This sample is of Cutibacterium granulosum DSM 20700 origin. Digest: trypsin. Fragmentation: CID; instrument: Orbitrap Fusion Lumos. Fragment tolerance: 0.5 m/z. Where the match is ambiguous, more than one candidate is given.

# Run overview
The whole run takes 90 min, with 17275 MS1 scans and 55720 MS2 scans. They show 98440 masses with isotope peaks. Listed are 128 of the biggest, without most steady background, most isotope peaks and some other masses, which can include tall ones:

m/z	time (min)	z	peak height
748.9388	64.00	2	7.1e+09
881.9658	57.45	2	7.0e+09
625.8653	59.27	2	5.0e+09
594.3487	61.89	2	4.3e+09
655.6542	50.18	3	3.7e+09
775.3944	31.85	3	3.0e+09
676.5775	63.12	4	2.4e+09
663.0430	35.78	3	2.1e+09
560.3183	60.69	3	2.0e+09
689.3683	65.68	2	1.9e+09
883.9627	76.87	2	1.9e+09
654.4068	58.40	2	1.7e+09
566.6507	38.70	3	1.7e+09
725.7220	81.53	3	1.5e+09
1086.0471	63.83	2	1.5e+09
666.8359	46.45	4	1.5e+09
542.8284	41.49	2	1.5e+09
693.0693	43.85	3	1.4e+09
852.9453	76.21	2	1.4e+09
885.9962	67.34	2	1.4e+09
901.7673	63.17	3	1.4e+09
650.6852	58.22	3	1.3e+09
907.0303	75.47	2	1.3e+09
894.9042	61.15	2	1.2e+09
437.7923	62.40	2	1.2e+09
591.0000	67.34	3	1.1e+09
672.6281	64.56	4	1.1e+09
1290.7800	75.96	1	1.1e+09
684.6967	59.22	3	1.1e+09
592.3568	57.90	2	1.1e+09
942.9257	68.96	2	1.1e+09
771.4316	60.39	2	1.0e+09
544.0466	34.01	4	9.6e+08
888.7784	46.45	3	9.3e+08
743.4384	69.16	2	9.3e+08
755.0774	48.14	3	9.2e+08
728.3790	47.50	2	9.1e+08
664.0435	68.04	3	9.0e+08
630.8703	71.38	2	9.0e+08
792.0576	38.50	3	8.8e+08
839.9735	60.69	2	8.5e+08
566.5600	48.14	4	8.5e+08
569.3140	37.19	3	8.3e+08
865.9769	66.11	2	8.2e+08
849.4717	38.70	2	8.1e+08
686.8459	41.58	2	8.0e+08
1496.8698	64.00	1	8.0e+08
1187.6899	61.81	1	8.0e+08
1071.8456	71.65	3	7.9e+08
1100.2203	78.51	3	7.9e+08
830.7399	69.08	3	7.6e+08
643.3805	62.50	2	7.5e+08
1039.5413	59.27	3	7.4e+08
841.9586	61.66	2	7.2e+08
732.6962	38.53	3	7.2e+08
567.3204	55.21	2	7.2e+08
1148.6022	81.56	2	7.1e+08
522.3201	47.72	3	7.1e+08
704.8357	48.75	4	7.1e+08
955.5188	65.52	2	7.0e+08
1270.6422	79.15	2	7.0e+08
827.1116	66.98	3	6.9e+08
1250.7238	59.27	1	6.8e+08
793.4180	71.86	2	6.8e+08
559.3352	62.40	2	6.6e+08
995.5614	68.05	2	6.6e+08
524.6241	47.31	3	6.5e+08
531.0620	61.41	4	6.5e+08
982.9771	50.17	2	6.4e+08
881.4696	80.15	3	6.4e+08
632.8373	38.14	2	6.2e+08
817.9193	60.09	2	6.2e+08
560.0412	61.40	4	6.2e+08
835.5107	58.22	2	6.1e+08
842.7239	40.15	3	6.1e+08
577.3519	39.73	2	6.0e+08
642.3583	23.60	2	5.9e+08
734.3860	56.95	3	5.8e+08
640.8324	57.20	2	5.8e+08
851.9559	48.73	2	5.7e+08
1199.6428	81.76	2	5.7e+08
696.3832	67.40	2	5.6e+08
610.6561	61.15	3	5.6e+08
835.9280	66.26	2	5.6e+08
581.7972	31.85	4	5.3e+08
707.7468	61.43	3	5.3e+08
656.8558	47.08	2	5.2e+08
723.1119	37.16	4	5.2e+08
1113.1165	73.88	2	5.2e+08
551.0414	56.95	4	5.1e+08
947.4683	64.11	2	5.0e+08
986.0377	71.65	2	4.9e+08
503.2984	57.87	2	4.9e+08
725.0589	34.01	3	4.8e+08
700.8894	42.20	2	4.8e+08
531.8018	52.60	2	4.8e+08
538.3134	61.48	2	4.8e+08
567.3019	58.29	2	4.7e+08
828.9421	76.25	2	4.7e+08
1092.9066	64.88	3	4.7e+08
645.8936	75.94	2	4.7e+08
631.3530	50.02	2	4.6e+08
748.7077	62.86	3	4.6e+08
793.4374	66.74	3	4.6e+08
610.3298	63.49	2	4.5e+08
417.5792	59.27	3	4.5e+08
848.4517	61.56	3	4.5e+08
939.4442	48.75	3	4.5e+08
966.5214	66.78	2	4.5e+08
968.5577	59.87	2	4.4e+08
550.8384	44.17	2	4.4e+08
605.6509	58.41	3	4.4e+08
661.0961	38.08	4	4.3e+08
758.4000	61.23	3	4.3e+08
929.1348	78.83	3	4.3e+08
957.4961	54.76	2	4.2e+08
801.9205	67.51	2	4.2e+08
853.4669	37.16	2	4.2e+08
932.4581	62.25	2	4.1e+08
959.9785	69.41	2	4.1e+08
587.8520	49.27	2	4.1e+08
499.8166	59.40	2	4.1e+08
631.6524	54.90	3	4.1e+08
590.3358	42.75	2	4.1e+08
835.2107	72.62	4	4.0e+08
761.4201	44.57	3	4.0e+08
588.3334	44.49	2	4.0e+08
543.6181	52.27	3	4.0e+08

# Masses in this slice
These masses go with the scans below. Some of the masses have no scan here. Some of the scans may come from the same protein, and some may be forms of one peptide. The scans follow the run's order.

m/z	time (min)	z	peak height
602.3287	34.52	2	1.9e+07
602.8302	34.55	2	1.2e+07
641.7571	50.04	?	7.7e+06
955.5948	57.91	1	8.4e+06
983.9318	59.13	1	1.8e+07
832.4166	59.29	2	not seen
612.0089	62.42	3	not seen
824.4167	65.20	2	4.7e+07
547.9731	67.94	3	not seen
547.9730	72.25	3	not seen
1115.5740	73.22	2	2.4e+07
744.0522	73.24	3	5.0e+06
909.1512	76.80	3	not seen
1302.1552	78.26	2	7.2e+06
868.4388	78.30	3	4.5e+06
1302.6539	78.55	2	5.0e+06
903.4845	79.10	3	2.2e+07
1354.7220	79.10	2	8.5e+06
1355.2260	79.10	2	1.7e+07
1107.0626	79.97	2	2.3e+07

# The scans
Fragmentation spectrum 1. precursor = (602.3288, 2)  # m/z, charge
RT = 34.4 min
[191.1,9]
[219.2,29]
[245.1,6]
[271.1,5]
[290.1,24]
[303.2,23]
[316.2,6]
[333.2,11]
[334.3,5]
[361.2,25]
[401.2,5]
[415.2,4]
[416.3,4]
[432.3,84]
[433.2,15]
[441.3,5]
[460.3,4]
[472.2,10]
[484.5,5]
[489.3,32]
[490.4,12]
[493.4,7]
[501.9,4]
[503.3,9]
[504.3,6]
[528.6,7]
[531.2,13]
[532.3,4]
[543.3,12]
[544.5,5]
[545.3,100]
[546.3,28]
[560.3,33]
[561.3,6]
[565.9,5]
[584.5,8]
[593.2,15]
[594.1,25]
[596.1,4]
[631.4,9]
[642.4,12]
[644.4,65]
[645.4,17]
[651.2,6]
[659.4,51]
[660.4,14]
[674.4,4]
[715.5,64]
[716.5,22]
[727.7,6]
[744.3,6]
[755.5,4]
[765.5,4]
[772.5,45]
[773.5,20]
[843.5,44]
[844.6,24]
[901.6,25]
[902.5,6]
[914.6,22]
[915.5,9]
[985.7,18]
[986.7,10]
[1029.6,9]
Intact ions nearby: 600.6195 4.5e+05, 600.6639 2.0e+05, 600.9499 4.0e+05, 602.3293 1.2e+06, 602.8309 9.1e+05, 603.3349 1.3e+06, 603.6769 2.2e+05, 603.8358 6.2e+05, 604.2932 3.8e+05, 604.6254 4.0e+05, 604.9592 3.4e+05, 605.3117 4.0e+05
Candidate: FAAAQAVIEQR
ID confidence: 99%
Next best: nothing close
From: Pyruvate, phosphate dikinase (L860_06330, A0A9X5LTI5)
Peak identities: {"191.1": "a2", "219.2": "b2", "290.1": "b3", "303.2": "y2", "333.2": "a4", "361.2": "b4", "415.2": "y3-NH3", "432.3": "y3", "433.2": "y3 iso1", "472.2": "b5-NH3", "489.3": "b5", "490.4": "b5 iso1", "493.4": "y9++", "543.3": "b6-NH3", "544.5": "b6-NH3 iso1", "545.3": "y4", "546.3": "y4 iso1", "560.3": "b6", "561.3": "b6 iso1", "593.2": "p-H2O++", "642.4": "b7-NH3", "644.4": "y5", "645.4": "y5 iso1", "659.4": "b7", "660.4": "b7 iso1", "715.5": "y6", "716.5": "y6 iso1", "755.5": "b8-NH3", "772.5": "b8", "773.5": "b8 iso1", "843.5": "y7", "844.6": "y7 iso1", "901.6": "b9", "902.5": "b9 iso1", "914.6": "y8", "915.5": "y8 iso1", "985.7": "y9", "986.7": "y9 iso1", "1029.6": "b10"}

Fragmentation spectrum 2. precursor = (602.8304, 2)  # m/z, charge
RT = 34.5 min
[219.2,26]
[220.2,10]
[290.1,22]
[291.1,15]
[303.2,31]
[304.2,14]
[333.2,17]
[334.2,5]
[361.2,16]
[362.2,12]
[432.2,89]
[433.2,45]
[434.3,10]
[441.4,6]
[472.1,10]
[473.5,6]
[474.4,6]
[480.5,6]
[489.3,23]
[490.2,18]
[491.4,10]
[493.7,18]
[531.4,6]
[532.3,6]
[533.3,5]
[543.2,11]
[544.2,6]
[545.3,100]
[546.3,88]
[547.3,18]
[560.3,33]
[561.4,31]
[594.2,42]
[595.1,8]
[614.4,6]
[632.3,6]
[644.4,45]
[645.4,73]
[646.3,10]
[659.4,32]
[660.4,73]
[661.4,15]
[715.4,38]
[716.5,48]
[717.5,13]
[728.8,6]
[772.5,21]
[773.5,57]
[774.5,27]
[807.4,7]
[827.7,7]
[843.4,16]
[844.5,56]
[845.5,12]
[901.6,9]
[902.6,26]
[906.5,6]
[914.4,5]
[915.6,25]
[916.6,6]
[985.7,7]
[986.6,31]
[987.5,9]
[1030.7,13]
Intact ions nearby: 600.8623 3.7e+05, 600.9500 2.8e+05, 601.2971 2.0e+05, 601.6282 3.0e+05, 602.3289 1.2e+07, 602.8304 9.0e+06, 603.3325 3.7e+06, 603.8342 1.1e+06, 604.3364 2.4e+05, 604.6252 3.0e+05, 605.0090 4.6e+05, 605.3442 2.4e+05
Candidate: FAAAQAVIEQR with an M+1 precursor
ID confidence: 55%
Next best: FAAAQ(+0.98)AVIEQR (prob. 40%)
The extra dalton could be deamidation or an isotope peak.
From: Pyruvate, phosphate dikinase (L860_06330, A0A9X5LTI5)
Peak identities, assuming the first: {"219.2": "b2", "290.1": "b3", "303.2": "y2", "333.2": "a4", "361.2": "b4", "432.2": "y3", "489.3": "b5", "532.3": "a6", "543.2": "b6-NH3", "545.3": "y4", "560.3": "b6", "644.4": "y5", "659.4": "b7", "715.4": "y6", "772.5": "b8", "843.4": "y7", "901.6": "b9", "914.4": "y8", "985.7": "y9"}

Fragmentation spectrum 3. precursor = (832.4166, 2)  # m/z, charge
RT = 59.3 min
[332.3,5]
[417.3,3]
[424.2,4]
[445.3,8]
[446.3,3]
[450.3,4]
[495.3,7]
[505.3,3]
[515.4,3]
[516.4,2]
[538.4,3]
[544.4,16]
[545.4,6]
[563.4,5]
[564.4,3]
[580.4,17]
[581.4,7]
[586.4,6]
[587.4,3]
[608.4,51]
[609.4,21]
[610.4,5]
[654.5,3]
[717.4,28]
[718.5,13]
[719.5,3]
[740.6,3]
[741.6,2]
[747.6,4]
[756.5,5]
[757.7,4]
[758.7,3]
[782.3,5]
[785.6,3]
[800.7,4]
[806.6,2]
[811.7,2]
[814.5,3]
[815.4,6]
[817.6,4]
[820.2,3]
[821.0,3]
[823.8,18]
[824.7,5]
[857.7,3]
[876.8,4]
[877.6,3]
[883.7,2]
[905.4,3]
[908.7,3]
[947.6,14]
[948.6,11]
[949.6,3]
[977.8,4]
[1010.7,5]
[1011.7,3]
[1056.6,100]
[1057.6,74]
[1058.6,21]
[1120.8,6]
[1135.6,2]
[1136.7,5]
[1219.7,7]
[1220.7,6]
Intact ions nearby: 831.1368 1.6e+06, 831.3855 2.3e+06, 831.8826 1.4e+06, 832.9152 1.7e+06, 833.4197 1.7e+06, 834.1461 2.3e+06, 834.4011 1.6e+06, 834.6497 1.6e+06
Candidate: LAM(+15.99)LYPEIPDMQAR
ID confidence: 90%
Next best: nothing close
From: Pyruvate, phosphate dikinase (L860_06330, A0A9X5LTI5)
Peak identities: {"332.3": "b3", "417.3": "a4", "445.3": "b4", "446.3": "b4 iso1", "505.3": "y4", "580.4": "a5", "608.4": "b5", "609.4": "b5 iso1", "717.4": "y6", "718.5": "y6 iso1", "823.8": "p-H2O++", "947.6": "b8", "948.6": "b8 iso1", "1056.6": "y9", "1057.6": "y9 iso1", "1219.7": "y10", "1220.7": "y10 iso1"}

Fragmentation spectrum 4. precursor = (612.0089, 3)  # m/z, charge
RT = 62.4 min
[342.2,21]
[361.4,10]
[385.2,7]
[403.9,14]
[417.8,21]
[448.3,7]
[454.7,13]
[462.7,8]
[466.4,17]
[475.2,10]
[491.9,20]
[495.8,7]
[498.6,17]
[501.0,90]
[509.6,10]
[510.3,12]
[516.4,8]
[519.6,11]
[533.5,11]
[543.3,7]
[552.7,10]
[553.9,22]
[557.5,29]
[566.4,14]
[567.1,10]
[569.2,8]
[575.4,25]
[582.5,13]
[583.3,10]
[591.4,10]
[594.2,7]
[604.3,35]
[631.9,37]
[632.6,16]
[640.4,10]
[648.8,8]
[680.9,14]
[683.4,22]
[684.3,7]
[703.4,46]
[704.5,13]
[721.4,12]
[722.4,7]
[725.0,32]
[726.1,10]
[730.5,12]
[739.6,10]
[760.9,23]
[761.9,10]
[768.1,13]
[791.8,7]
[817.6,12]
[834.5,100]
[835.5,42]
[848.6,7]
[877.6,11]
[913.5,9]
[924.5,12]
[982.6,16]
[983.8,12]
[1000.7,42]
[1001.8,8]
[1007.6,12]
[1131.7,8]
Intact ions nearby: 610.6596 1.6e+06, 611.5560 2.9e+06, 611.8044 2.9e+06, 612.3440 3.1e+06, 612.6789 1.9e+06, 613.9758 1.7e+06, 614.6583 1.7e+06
Candidate: PPLHEFLPSLVEQSLK
ID confidence: 90%
Next best: nothing close
From: Pyruvate, phosphate dikinase (L860_06330, A0A9X5LTI5)
Peak identities: {"361.4": "b6++", "417.8": "b7++", "466.4": "b8++", "475.2": "y4", "501.0": "y9++", "509.6": "b9++ or y13+++", "557.5": "y10++ or b10-H2O++", "566.4": "b10++", "604.3": "y5", "703.4": "y6", "704.5": "y6 iso1", "721.4": "b6", "722.4": "b6 iso1", "834.5": "b7", "835.5": "b7 iso1", "1000.7": "y9", "1001.8": "y9 iso1", "1131.7": "b10"}

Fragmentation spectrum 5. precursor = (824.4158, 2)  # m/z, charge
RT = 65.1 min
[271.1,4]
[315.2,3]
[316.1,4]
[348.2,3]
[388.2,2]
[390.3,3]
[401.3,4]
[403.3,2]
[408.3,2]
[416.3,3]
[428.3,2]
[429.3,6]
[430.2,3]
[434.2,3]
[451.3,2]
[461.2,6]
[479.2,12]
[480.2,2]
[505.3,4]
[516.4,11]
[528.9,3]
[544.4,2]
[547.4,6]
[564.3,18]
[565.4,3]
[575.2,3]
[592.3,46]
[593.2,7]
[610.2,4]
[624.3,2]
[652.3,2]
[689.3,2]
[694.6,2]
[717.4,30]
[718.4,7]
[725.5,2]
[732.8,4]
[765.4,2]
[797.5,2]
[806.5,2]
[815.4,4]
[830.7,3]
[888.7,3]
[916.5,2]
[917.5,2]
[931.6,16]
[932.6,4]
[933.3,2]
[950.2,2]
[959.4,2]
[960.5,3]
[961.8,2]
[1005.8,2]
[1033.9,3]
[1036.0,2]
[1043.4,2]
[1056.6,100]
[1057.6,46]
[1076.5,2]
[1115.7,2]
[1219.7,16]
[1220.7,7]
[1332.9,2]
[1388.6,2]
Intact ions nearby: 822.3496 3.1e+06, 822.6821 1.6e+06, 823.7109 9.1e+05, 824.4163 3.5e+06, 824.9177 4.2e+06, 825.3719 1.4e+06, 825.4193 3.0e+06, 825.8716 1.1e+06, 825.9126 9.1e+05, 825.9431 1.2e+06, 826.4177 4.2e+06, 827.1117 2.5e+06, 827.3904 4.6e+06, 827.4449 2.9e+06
Against scan 3, this peptide measures about 16.00 Da lighter. Shared peaks include that scan's y4, y6, y9 and y10. Shifted by that mass: scan 3's b3 to 316.1, b4 to 429.3, b5 to 592.3, b8 to 931.6.
Candidate: LAMLYPEIPDMQAR
ID confidence: 99%
Next best: nothing close
From: Pyruvate, phosphate dikinase (L860_06330, A0A9X5LTI5)
Peak identities: {"316.1": "b3", "401.3": "a4", "429.3": "b4", "505.3": "y4", "528.9": "y9++", "564.3": "a5", "592.3": "b5", "593.2": "b5 iso1", "717.4": "y6", "718.4": "y6 iso1", "815.4": "p-H2O++", "931.6": "b8", "932.6": "b8 iso1", "959.4": "y8", "1056.6": "y9", "1057.6": "y9 iso1", "1219.7": "y10", "1220.7": "y10 iso1"}

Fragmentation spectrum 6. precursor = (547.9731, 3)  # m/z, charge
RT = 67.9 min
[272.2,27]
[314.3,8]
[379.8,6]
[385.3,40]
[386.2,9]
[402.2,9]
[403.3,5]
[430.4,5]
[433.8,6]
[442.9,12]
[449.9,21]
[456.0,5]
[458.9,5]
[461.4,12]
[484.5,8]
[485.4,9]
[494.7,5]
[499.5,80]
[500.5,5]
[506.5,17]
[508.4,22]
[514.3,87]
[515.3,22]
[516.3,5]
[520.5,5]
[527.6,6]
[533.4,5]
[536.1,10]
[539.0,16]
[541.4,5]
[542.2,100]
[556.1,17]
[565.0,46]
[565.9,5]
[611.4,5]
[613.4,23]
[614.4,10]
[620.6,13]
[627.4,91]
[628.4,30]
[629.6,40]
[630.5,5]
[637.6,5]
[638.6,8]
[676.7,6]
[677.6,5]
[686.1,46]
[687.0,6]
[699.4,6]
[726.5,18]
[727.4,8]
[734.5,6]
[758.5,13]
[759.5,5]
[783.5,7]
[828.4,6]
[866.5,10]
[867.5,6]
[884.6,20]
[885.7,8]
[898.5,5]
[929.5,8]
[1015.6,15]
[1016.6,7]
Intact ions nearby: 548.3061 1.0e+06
Candidate: RIDVEIGTMIELPR
ID confidence: 99%
Next best: nothing close
From: Pyruvate, phosphate dikinase (L860_06330, A0A9X5LTI5)
Peak identities: {"272.2": "y2", "314.3": "y5++", "379.8": "y6++", "385.3": "y3 or b3", "430.4": "y7++", "442.9": "b8++", "449.9": "y8-H2O++", "458.9": "y8++", "484.5": "b4", "499.5": "b9-H2O++", "506.5": "y9-H2O++", "508.4": "b9++", "514.3": "y4", "542.2": "p-H2O+++", "556.1": "b10-H2O++", "565.0": "b10++", "613.4": "b5", "614.4": "b5 iso1", "620.6": "b11-H2O++ or y11-H2O++", "627.4": "y5", "628.4": "y5 iso1", "629.6": "y11++ or b11++", "686.1": "b12++", "726.5": "b6", "727.4": "b6 iso1", "758.5": "y6", "759.5": "y6 iso1", "783.5": "b7", "866.5": "b8-H2O", "884.6": "b8", "885.7": "b8 iso1", "898.5": "y8-H2O", "1015.6": "b9", "1016.6": "b9 iso1"}

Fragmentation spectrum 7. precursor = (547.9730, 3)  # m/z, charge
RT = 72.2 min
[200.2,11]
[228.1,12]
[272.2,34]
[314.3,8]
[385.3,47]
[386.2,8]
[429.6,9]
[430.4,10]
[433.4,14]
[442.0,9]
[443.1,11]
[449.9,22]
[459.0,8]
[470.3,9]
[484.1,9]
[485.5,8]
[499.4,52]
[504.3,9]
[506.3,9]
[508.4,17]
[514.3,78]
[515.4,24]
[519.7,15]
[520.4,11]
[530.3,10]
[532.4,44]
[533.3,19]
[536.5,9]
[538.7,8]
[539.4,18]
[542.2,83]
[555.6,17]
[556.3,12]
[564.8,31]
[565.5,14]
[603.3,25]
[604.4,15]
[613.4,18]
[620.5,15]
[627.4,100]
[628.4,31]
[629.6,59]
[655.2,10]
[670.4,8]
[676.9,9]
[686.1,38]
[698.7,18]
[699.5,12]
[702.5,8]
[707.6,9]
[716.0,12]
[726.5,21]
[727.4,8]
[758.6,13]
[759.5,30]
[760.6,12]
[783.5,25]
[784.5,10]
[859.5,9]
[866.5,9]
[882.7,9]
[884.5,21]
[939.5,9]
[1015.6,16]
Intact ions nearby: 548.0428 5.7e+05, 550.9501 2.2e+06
Same precursor as scan 6, but 4 min later. Shared peaks include that scan's b12++, y2, y4, y5, y5++, y6, y7++ and y8++.
Candidate: RIDVEIGTMIELPR
ID confidence: 99%
Next best: nothing close
From: Pyruvate, phosphate dikinase (L860_06330, A0A9X5LTI5)
Peak identities: {"272.2": "y2", "314.3": "y5++", "385.3": "y3 or b3", "430.4": "y7++", "443.1": "b8++", "459.0": "y8++", "499.4": "b9-H2O++", "508.4": "b9++", "514.3": "y4", "542.2": "p-H2O+++", "564.8": "b10++", "613.4": "b5", "620.5": "b11-H2O++ or y11-H2O++", "627.4": "y5", "628.4": "y5 iso1", "629.6": "y11++ or b11++", "676.9": "b12-H2O++", "686.1": "b12++", "726.5": "b6", "727.4": "b6 iso1", "758.6": "y6", "783.5": "b7", "784.5": "b7 iso1", "859.5": "y7", "866.5": "b8-H2O", "884.5": "b8", "1015.6": "b9"}

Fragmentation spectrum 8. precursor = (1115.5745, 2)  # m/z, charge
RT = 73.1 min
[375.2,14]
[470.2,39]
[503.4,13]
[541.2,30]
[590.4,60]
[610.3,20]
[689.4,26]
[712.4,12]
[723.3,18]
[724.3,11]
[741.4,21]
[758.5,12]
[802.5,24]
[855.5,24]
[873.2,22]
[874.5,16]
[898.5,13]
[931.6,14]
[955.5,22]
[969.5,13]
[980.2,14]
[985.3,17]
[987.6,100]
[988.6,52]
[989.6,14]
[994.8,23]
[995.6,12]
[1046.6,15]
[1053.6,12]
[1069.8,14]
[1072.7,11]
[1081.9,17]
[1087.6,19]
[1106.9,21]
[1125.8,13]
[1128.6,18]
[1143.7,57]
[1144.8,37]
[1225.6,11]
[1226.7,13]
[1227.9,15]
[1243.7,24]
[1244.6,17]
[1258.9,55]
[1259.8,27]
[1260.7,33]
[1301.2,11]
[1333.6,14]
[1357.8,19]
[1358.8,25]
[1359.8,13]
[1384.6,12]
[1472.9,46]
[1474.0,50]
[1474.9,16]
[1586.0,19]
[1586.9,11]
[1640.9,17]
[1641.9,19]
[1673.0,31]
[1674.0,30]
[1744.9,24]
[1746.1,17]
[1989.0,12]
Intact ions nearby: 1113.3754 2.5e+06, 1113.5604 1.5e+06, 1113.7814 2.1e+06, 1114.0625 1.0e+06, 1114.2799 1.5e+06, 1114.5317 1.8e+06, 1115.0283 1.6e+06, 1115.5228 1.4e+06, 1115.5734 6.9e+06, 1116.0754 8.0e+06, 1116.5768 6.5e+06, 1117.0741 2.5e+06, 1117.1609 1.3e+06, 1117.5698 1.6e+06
Candidate: QNPFASIDVDGVGQLVSGAVEK
ID confidence: 99%
Next best: nothing close
From: Pyruvate, phosphate dikinase (L860_06330, A0A9X5LTI5)
Peak identities: {"375.2": "y3", "470.2": "b4-NH3", "503.4": "y5", "541.2": "b5-NH3", "590.4": "y6", "689.4": "y7", "741.4": "b7-NH3", "758.5": "b7", "802.5": "y8", "855.5": "b8-H2O", "955.5": "b9-NH3", "969.5": "y10-H2O", "987.6": "y10", "988.6": "y10 iso1", "994.8": "y20++", "1087.6": "b10", "1106.9": "p-H2O++", "1125.8": "y12-H2O", "1143.7": "y12", "1144.8": "y12 iso1", "1225.6": "b12-H2O", "1226.7": "b12-NH3", "1243.7": "b12", "1244.6": "b12 iso1", "1258.9": "y13", "1259.8": "y13 iso1", "1357.8": "y14", "1472.9": "y15", "1474.0": "y15 iso1", "1586.0": "y16", "1586.9": "y16 iso1", "1640.9": "b16", "1641.9": "b16 iso1", "1673.0": "y17", "1674.0": "y17 iso1"}

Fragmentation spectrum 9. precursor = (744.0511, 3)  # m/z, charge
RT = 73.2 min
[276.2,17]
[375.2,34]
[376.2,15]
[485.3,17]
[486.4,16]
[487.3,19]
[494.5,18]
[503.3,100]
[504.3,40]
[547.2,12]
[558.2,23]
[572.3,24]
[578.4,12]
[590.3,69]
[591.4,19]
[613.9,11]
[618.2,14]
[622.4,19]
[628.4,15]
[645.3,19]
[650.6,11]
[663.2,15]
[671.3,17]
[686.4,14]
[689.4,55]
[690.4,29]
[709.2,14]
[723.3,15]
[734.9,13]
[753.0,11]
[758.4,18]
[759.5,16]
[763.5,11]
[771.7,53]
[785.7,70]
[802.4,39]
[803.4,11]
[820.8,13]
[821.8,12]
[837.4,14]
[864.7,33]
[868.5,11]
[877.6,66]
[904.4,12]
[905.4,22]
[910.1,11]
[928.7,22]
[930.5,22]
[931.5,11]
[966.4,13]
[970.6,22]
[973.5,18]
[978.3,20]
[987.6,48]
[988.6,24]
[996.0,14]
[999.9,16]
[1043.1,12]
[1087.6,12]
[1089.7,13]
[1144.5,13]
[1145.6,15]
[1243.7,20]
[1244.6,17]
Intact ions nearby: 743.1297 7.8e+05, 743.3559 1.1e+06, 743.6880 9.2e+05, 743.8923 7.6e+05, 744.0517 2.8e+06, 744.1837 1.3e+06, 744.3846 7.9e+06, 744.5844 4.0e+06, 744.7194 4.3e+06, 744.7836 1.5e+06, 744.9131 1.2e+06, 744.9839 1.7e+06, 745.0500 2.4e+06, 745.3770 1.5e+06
Same neutral mass as scan 8, at another charge and at about the same time. Recurring here: scan 8's b10, b12, y3, y5, y6, y7, y8 and y10.
Candidate: QNPFASIDVDGVGQLVSGAVEK
ID confidence: 99%
Next best: nothing close
From: Pyruvate, phosphate dikinase (L860_06330, A0A9X5LTI5)
Peak identities: {"276.2": "y2", "375.2": "y3", "485.3": "y5-H2O", "487.3": "b4", "494.5": "y10++", "503.3": "y5", "504.3": "y5 iso1", "558.2": "b5", "572.3": "y12++ or y6-H2O", "590.3": "y6", "591.4": "y6 iso1", "622.4": "b12++", "645.3": "b6", "689.4": "y7", "690.4": "y7 iso1", "758.4": "b7", "771.7": "b15++", "802.4": "y8", "803.4": "y8 iso1", "864.7": "b17++", "928.7": "b19++", "930.5": "y9", "931.5": "y9 iso1", "970.6": "y10-NH3", "978.3": "b20++", "987.6": "y10", "988.6": "y10 iso1", "1087.6": "b10", "1144.5": "b11", "1243.7": "b12", "1244.6": "b12 iso1"}

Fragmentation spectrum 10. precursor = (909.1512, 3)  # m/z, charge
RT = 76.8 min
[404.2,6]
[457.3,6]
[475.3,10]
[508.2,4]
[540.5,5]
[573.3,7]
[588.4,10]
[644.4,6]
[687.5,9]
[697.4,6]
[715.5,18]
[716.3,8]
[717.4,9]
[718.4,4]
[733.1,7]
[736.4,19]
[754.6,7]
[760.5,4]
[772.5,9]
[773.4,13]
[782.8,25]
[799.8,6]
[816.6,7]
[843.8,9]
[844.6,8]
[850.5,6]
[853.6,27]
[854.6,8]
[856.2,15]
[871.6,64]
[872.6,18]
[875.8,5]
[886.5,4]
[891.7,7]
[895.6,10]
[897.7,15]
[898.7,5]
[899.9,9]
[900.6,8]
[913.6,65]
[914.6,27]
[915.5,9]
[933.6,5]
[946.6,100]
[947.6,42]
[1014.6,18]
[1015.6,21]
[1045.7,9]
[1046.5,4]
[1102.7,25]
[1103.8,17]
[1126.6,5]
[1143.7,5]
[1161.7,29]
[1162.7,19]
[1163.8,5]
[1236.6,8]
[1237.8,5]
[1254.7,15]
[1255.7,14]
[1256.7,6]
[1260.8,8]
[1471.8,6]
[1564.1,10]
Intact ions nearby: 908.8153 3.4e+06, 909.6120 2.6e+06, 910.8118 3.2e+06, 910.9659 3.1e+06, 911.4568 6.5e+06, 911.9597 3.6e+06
Candidate: EGETVDLHIM(+15.99)IPLVFTPVELATQR with an M+1 precursor
ID confidence: 90%
Next best: nothing close
From: Pyruvate, phosphate dikinase (L860_06330, A0A9X5LTI5)
Peak identities: {"404.2": "y3", "475.3": "y4", "588.4": "y5", "687.5": "y12++", "717.4": "y6", "718.4": "y6 iso1", "733.1": "b13++", "736.4": "y13++", "773.4": "b14-H2O++", "782.8": "b14++", "816.6": "y7", "856.2": "b15++", "895.6": "y8-H2O", "897.7": "b16-H2O++", "913.6": "y8", "914.6": "y8 iso1", "1014.6": "y9", "1143.7": "y10-H2O", "1161.7": "y10", "1162.7": "y10 iso1", "1236.6": "b11-H2O", "1237.8": "b11-H2O iso1", "1254.7": "b11", "1255.7": "b11 iso1"}

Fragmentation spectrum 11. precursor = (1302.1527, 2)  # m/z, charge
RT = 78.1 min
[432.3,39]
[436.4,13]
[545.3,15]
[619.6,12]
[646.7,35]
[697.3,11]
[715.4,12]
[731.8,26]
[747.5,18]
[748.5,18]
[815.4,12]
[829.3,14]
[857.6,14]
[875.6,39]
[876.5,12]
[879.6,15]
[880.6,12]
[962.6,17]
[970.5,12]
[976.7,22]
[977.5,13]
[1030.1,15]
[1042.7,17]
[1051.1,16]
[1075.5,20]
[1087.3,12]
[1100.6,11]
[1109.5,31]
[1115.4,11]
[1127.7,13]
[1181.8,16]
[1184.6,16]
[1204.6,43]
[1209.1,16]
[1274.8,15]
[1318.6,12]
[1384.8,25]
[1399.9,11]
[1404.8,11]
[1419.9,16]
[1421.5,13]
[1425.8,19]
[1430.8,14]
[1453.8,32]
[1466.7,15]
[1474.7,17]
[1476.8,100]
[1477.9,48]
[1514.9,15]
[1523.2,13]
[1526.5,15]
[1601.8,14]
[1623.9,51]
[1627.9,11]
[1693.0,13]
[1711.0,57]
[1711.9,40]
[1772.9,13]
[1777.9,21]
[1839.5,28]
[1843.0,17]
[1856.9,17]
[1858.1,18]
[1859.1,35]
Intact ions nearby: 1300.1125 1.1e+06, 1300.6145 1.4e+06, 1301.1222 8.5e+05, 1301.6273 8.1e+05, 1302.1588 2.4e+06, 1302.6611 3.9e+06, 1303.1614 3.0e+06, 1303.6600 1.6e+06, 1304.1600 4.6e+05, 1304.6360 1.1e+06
Candidate: IAEVADFFSFGTNDLTQTTLGISR
ID confidence: 99%
Next best: nothing close
From: Pyruvate, phosphate dikinase (L860_06330, A0A9X5LTI5)
Peak identities: {"432.3": "y4", "545.3": "y5", "747.5": "y7", "857.6": "y8-H2O", "875.6": "y8", "876.5": "y8 iso1", "962.6": "b9-H2O", "976.7": "y9", "977.5": "y9 iso1", "1109.5": "b10-H2O", "1127.7": "b10", "1184.6": "b11", "1204.6": "y11", "1318.6": "y12", "1399.9": "b13", "1419.9": "y13", "1476.8": "y14", "1477.9": "y14 iso1", "1514.9": "b14", "1623.9": "y15", "1627.9": "b15", "1693.0": "y16-H2O", "1711.0": "y16", "1711.9": "y16 iso1", "1856.9": "b17", "1858.1": "y17"}

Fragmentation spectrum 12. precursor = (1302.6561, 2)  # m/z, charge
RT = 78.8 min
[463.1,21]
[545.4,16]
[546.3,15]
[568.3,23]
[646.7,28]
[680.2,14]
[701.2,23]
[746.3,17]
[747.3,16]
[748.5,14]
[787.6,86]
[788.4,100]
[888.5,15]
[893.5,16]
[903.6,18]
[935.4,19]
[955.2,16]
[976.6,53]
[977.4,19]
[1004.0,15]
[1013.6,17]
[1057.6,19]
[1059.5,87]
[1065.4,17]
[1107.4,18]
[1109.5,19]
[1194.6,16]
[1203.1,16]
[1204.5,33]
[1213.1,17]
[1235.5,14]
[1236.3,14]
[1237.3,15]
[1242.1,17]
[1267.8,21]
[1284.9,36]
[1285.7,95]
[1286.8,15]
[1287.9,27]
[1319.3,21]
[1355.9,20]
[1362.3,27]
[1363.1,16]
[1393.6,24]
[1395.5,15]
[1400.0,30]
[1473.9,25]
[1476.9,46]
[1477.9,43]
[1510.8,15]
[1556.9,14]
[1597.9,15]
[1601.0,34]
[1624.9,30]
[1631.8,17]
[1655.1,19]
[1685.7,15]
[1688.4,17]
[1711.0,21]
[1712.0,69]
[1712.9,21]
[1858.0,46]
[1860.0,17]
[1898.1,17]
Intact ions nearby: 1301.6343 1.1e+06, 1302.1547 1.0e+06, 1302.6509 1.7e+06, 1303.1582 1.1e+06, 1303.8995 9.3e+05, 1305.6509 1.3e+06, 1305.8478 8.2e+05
Candidate: IAEVADFFSFGTNDLTQTTLGISR with an M+1 precursor
ID confidence: 65%
Next best: IAEVADFFSFGTN(+0.98)DLTQTTLGISR (prob. 20%)
The extra dalton could be deamidation or an isotope peak.
From: Pyruvate, phosphate dikinase (L860_06330, A0A9X5LTI5)
Peak identities, assuming the first: {"545.4": "y5", "746.3": "b7", "893.5": "b8", "976.6": "y9", "1204.5": "y11", "1285.7": "b12", "1286.8": "b12 iso1", "1476.9": "y14", "1477.9": "y14 iso1", "1711.0": "y16", "1858.0": "y17"}

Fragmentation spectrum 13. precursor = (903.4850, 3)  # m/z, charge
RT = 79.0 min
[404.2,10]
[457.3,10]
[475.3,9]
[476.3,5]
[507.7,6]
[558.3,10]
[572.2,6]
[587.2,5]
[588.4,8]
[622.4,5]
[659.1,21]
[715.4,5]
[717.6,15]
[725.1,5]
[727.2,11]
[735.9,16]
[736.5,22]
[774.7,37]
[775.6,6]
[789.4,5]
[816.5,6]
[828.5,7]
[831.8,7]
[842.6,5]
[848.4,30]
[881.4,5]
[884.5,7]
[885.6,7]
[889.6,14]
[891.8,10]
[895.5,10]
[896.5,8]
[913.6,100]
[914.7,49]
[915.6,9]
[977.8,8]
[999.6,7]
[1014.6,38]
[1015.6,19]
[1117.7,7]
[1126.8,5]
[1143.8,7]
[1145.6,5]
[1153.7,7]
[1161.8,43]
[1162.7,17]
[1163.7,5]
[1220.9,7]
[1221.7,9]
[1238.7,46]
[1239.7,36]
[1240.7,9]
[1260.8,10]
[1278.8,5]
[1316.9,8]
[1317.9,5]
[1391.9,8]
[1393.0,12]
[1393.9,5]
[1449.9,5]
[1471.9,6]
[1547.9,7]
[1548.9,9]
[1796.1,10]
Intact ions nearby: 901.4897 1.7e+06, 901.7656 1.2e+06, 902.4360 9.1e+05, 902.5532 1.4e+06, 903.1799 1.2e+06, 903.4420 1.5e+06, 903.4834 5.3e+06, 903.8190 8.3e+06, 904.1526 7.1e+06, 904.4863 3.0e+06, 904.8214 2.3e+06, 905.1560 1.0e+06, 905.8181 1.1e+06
Candidate: EGETVDLHIMIPLVFTPVELATQR
ID confidence: 90%
Next best: nothing close
From: Pyruvate, phosphate dikinase (L860_06330, A0A9X5LTI5)
Peak identities: {"404.2": "y3", "457.3": "y4-H2O or y8++", "475.3": "y4", "588.4": "y5", "717.6": "y6", "725.1": "b13++", "727.2": "y13-H2O++", "735.9": "y13++", "774.7": "b14++", "816.5": "y7", "848.4": "b15++", "881.4": "b8", "889.6": "b16-H2O++", "895.5": "y8-H2O", "913.6": "y8", "1014.6": "y9", "1015.6": "y9 iso1", "1117.7": "b20++", "1143.8": "y10-H2O", "1161.8": "y10", "1162.7": "y10 iso1", "1238.7": "b11", "1239.7": "b11 iso1", "1260.8": "y11", "1547.9": "b14", "1796.1": "b16"}

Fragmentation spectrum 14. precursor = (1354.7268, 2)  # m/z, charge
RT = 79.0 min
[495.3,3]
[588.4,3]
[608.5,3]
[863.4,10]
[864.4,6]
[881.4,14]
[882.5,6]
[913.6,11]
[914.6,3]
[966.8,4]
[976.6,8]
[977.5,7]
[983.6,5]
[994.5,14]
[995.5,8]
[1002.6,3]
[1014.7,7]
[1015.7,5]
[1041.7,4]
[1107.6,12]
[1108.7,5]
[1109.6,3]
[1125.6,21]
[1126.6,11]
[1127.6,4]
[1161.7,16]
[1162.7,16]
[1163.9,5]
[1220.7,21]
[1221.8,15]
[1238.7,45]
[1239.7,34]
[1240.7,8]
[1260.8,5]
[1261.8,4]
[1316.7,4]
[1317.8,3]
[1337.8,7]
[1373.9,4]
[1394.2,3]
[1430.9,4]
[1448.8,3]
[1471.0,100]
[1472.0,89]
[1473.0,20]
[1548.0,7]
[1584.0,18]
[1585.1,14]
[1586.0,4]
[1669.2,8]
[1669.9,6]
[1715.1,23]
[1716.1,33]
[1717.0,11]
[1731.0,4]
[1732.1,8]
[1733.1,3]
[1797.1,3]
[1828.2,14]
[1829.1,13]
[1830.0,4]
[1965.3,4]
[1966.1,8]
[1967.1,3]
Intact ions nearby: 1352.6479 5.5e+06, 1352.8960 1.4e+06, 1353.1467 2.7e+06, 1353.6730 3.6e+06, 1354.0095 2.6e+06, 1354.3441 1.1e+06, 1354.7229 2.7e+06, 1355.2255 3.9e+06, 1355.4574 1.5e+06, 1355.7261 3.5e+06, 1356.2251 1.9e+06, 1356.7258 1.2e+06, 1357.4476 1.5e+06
Same neutral mass as scan 13, in a different charge state and at about the same time. Shared peaks include that scan's b8, b11, b14, y5, y8, y9, y10 and y11.
Candidate: EGETVDLHIMIPLVFTPVELATQR
ID confidence: 99%
Next best: nothing close
From: Pyruvate, phosphate dikinase (L860_06330, A0A9X5LTI5)
Peak identities: {"588.4": "y5", "863.4": "b8-H2O", "864.4": "b8-H2O iso1", "881.4": "b8", "882.5": "b8 iso1", "913.6": "y8", "976.6": "b9-H2O", "994.5": "b9", "995.5": "b9 iso1", "1014.7": "y9", "1015.7": "y9 iso1", "1107.6": "b10-H2O", "1108.7": "b10-H2O iso1", "1125.6": "b10", "1126.6": "b10 iso1", "1161.7": "y10", "1220.7": "b11-H2O", "1221.8": "b11-H2O iso1", "1238.7": "b11", "1239.7": "b11 iso1", "1260.8": "y11", "1373.9": "y12", "1430.9": "b13-H2O", "1448.8": "b13", "1471.0": "y13", "1472.0": "y13 iso1", "1548.0": "b14", "1584.0": "y14", "1585.1": "y14 iso1", "1715.1": "y15", "1828.2": "y16", "1829.1": "y16 iso1", "1965.3": "y17"}

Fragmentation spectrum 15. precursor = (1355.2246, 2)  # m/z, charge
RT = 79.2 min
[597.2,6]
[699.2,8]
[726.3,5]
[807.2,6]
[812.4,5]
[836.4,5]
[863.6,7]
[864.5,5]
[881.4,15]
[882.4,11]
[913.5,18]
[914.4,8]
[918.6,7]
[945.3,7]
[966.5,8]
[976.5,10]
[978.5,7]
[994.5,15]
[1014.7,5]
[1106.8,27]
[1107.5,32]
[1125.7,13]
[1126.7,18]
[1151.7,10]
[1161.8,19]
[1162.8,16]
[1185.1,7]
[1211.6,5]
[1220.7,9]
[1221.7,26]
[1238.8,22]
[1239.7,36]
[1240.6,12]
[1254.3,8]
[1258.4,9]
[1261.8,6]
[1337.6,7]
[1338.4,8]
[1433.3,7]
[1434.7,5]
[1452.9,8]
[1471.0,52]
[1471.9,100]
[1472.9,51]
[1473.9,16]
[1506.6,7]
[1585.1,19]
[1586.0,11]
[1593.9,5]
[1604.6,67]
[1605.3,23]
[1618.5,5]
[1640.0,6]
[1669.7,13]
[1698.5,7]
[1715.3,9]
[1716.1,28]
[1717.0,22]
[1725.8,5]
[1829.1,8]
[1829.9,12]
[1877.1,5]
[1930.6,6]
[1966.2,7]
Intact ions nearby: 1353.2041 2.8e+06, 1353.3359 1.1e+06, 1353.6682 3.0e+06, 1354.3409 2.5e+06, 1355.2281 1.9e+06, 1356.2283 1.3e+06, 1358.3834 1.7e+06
Candidate: EGETVDLHIMIPLVFTPVELATQR with an M+1 precursor
ID confidence: 80%
Next best: EGETVDLHIMIPLVFTPVELATQ(+0.98)R (prob. 10%)
The extra dalton could be deamidation or an isotope peak.
From: Pyruvate, phosphate dikinase (L860_06330, A0A9X5LTI5)
Peak identities, assuming the first: {"726.3": "b7-H2O", "863.6": "b8-H2O", "881.4": "b8", "913.5": "y8", "914.4": "y8 iso1", "966.5": "a9", "976.5": "b9-H2O", "994.5": "b9", "1014.7": "y9", "1107.5": "b10-H2O", "1125.7": "b10", "1161.8": "y10", "1162.8": "y10 iso1", "1220.7": "b11-H2O", "1221.7": "b11-NH3", "1238.8": "b11", "1261.8": "y22++", "1452.9": "y13-H2O", "1471.0": "y13"}

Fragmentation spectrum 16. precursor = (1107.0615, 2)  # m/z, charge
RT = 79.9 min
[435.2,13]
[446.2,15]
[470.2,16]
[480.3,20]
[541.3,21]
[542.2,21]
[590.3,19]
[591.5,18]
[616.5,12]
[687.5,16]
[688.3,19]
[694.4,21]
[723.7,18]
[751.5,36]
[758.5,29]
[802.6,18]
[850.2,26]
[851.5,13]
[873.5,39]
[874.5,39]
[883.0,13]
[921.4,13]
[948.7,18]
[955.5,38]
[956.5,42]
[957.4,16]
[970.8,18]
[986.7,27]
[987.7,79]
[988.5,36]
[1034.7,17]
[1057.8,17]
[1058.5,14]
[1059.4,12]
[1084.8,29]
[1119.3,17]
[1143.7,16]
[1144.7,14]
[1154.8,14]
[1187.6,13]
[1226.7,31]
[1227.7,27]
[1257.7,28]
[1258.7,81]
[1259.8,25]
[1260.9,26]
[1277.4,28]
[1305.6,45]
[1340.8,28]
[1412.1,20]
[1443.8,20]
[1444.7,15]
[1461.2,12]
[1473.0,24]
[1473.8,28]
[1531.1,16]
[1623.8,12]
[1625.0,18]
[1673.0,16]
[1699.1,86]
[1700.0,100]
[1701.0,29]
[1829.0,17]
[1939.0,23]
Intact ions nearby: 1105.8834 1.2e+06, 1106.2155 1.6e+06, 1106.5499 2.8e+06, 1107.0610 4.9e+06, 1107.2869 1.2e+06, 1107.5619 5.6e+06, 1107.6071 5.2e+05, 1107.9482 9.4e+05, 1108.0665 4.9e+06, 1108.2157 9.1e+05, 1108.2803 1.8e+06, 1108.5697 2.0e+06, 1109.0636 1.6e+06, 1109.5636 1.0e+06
Against scan 9, the neutral mass is about 17.02 Da lighter. The peaks in common include that scan's y8 and y10. Moved by the same mass: scan 9's b4 to 470.2, b5 to 541.3, b12 to 1226.7.
Candidate: (-17.03)-QNPFASIDVDGVGQLVSGAVEK
ID confidence: 90%
Next best: NGTLEPASWAEAIDAAVAGLTR (prob. 5%)
Different peptides fit this precursor.
From: Pyruvate, phosphate dikinase (L860_06330, A0A9X5LTI5)
Peak identities, assuming the first: {"446.2": "y4", "470.2": "b4", "541.3": "b5", "802.6": "y8", "955.5": "b9", "987.7": "y10", "1143.7": "y12", "1144.7": "y12 iso1", "1226.7": "b12", "1227.7": "b12 iso1", "1258.7": "y13", "1259.8": "y13 iso1", "1473.0": "y15", "1473.8": "y15 iso1", "1623.8": "b16", "1673.0": "y17"}

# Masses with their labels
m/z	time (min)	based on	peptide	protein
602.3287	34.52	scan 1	FAAAQAVIEQR	Pyruvate, phosphate dikinase (A0A9X5LTI5)
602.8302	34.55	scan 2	FAAAQAVIEQR with an M+1 precursor (uncertain)	Pyruvate, phosphate dikinase (A0A9X5LTI5)
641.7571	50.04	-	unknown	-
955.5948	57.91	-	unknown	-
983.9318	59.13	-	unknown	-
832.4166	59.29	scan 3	LAM(+15.99)LYPEIPDMQAR	Pyruvate, phosphate dikinase (A0A9X5LTI5)
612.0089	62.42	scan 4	PPLHEFLPSLVEQSLK	Pyruvate, phosphate dikinase (A0A9X5LTI5)
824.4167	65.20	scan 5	LAMLYPEIPDMQAR	Pyruvate, phosphate dikinase (A0A9X5LTI5)
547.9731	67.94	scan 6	RIDVEIGTMIELPR	Pyruvate, phosphate dikinase (A0A9X5LTI5)
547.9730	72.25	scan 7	RIDVEIGTMIELPR	Pyruvate, phosphate dikinase (A0A9X5LTI5)
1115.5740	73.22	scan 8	QNPFASIDVDGVGQLVSGAVEK	Pyruvate, phosphate dikinase (A0A9X5LTI5)
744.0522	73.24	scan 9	QNPFASIDVDGVGQLVSGAVEK	Pyruvate, phosphate dikinase (A0A9X5LTI5)
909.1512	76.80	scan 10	EGETVDLHIM(+15.99)IPLVFTPVELATQR with an M+1 precursor	Pyruvate, phosphate dikinase (A0A9X5LTI5)
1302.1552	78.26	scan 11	IAEVADFFSFGTNDLTQTTLGISR	Pyruvate, phosphate dikinase (A0A9X5LTI5)
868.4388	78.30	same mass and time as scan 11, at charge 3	IAEVADFFSFGTNDLTQTTLGISR	Pyruvate, phosphate dikinase (A0A9X5LTI5)
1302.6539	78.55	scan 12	IAEVADFFSFGTNDLTQTTLGISR with an M+1 precursor (uncertain)	Pyruvate, phosphate dikinase (A0A9X5LTI5)
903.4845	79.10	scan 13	EGETVDLHIMIPLVFTPVELATQR	Pyruvate, phosphate dikinase (A0A9X5LTI5)
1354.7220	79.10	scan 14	EGETVDLHIMIPLVFTPVELATQR	Pyruvate, phosphate dikinase (A0A9X5LTI5)
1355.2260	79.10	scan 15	EGETVDLHIMIPLVFTPVELATQR with an M+1 precursor (uncertain)	Pyruvate, phosphate dikinase (A0A9X5LTI5)
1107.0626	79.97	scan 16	(-17.03)-QNPFASIDVDGVGQLVSGAVEK	Pyruvate, phosphate dikinase (A0A9X5LTI5)

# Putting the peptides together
- Scans 1, 2, 3, 4, 5, 6, 7, 8, 9, 10, 11, 12, 13, 14, 15 and 16: 7 peptides of Pyruvate, phosphate dikinase (L860_06330, A0A9X5LTI5). These scans cover residues 619-634, 675-688, 701-724, 741-754, 762-785, 804-825 and 871-881 of its 885 residues.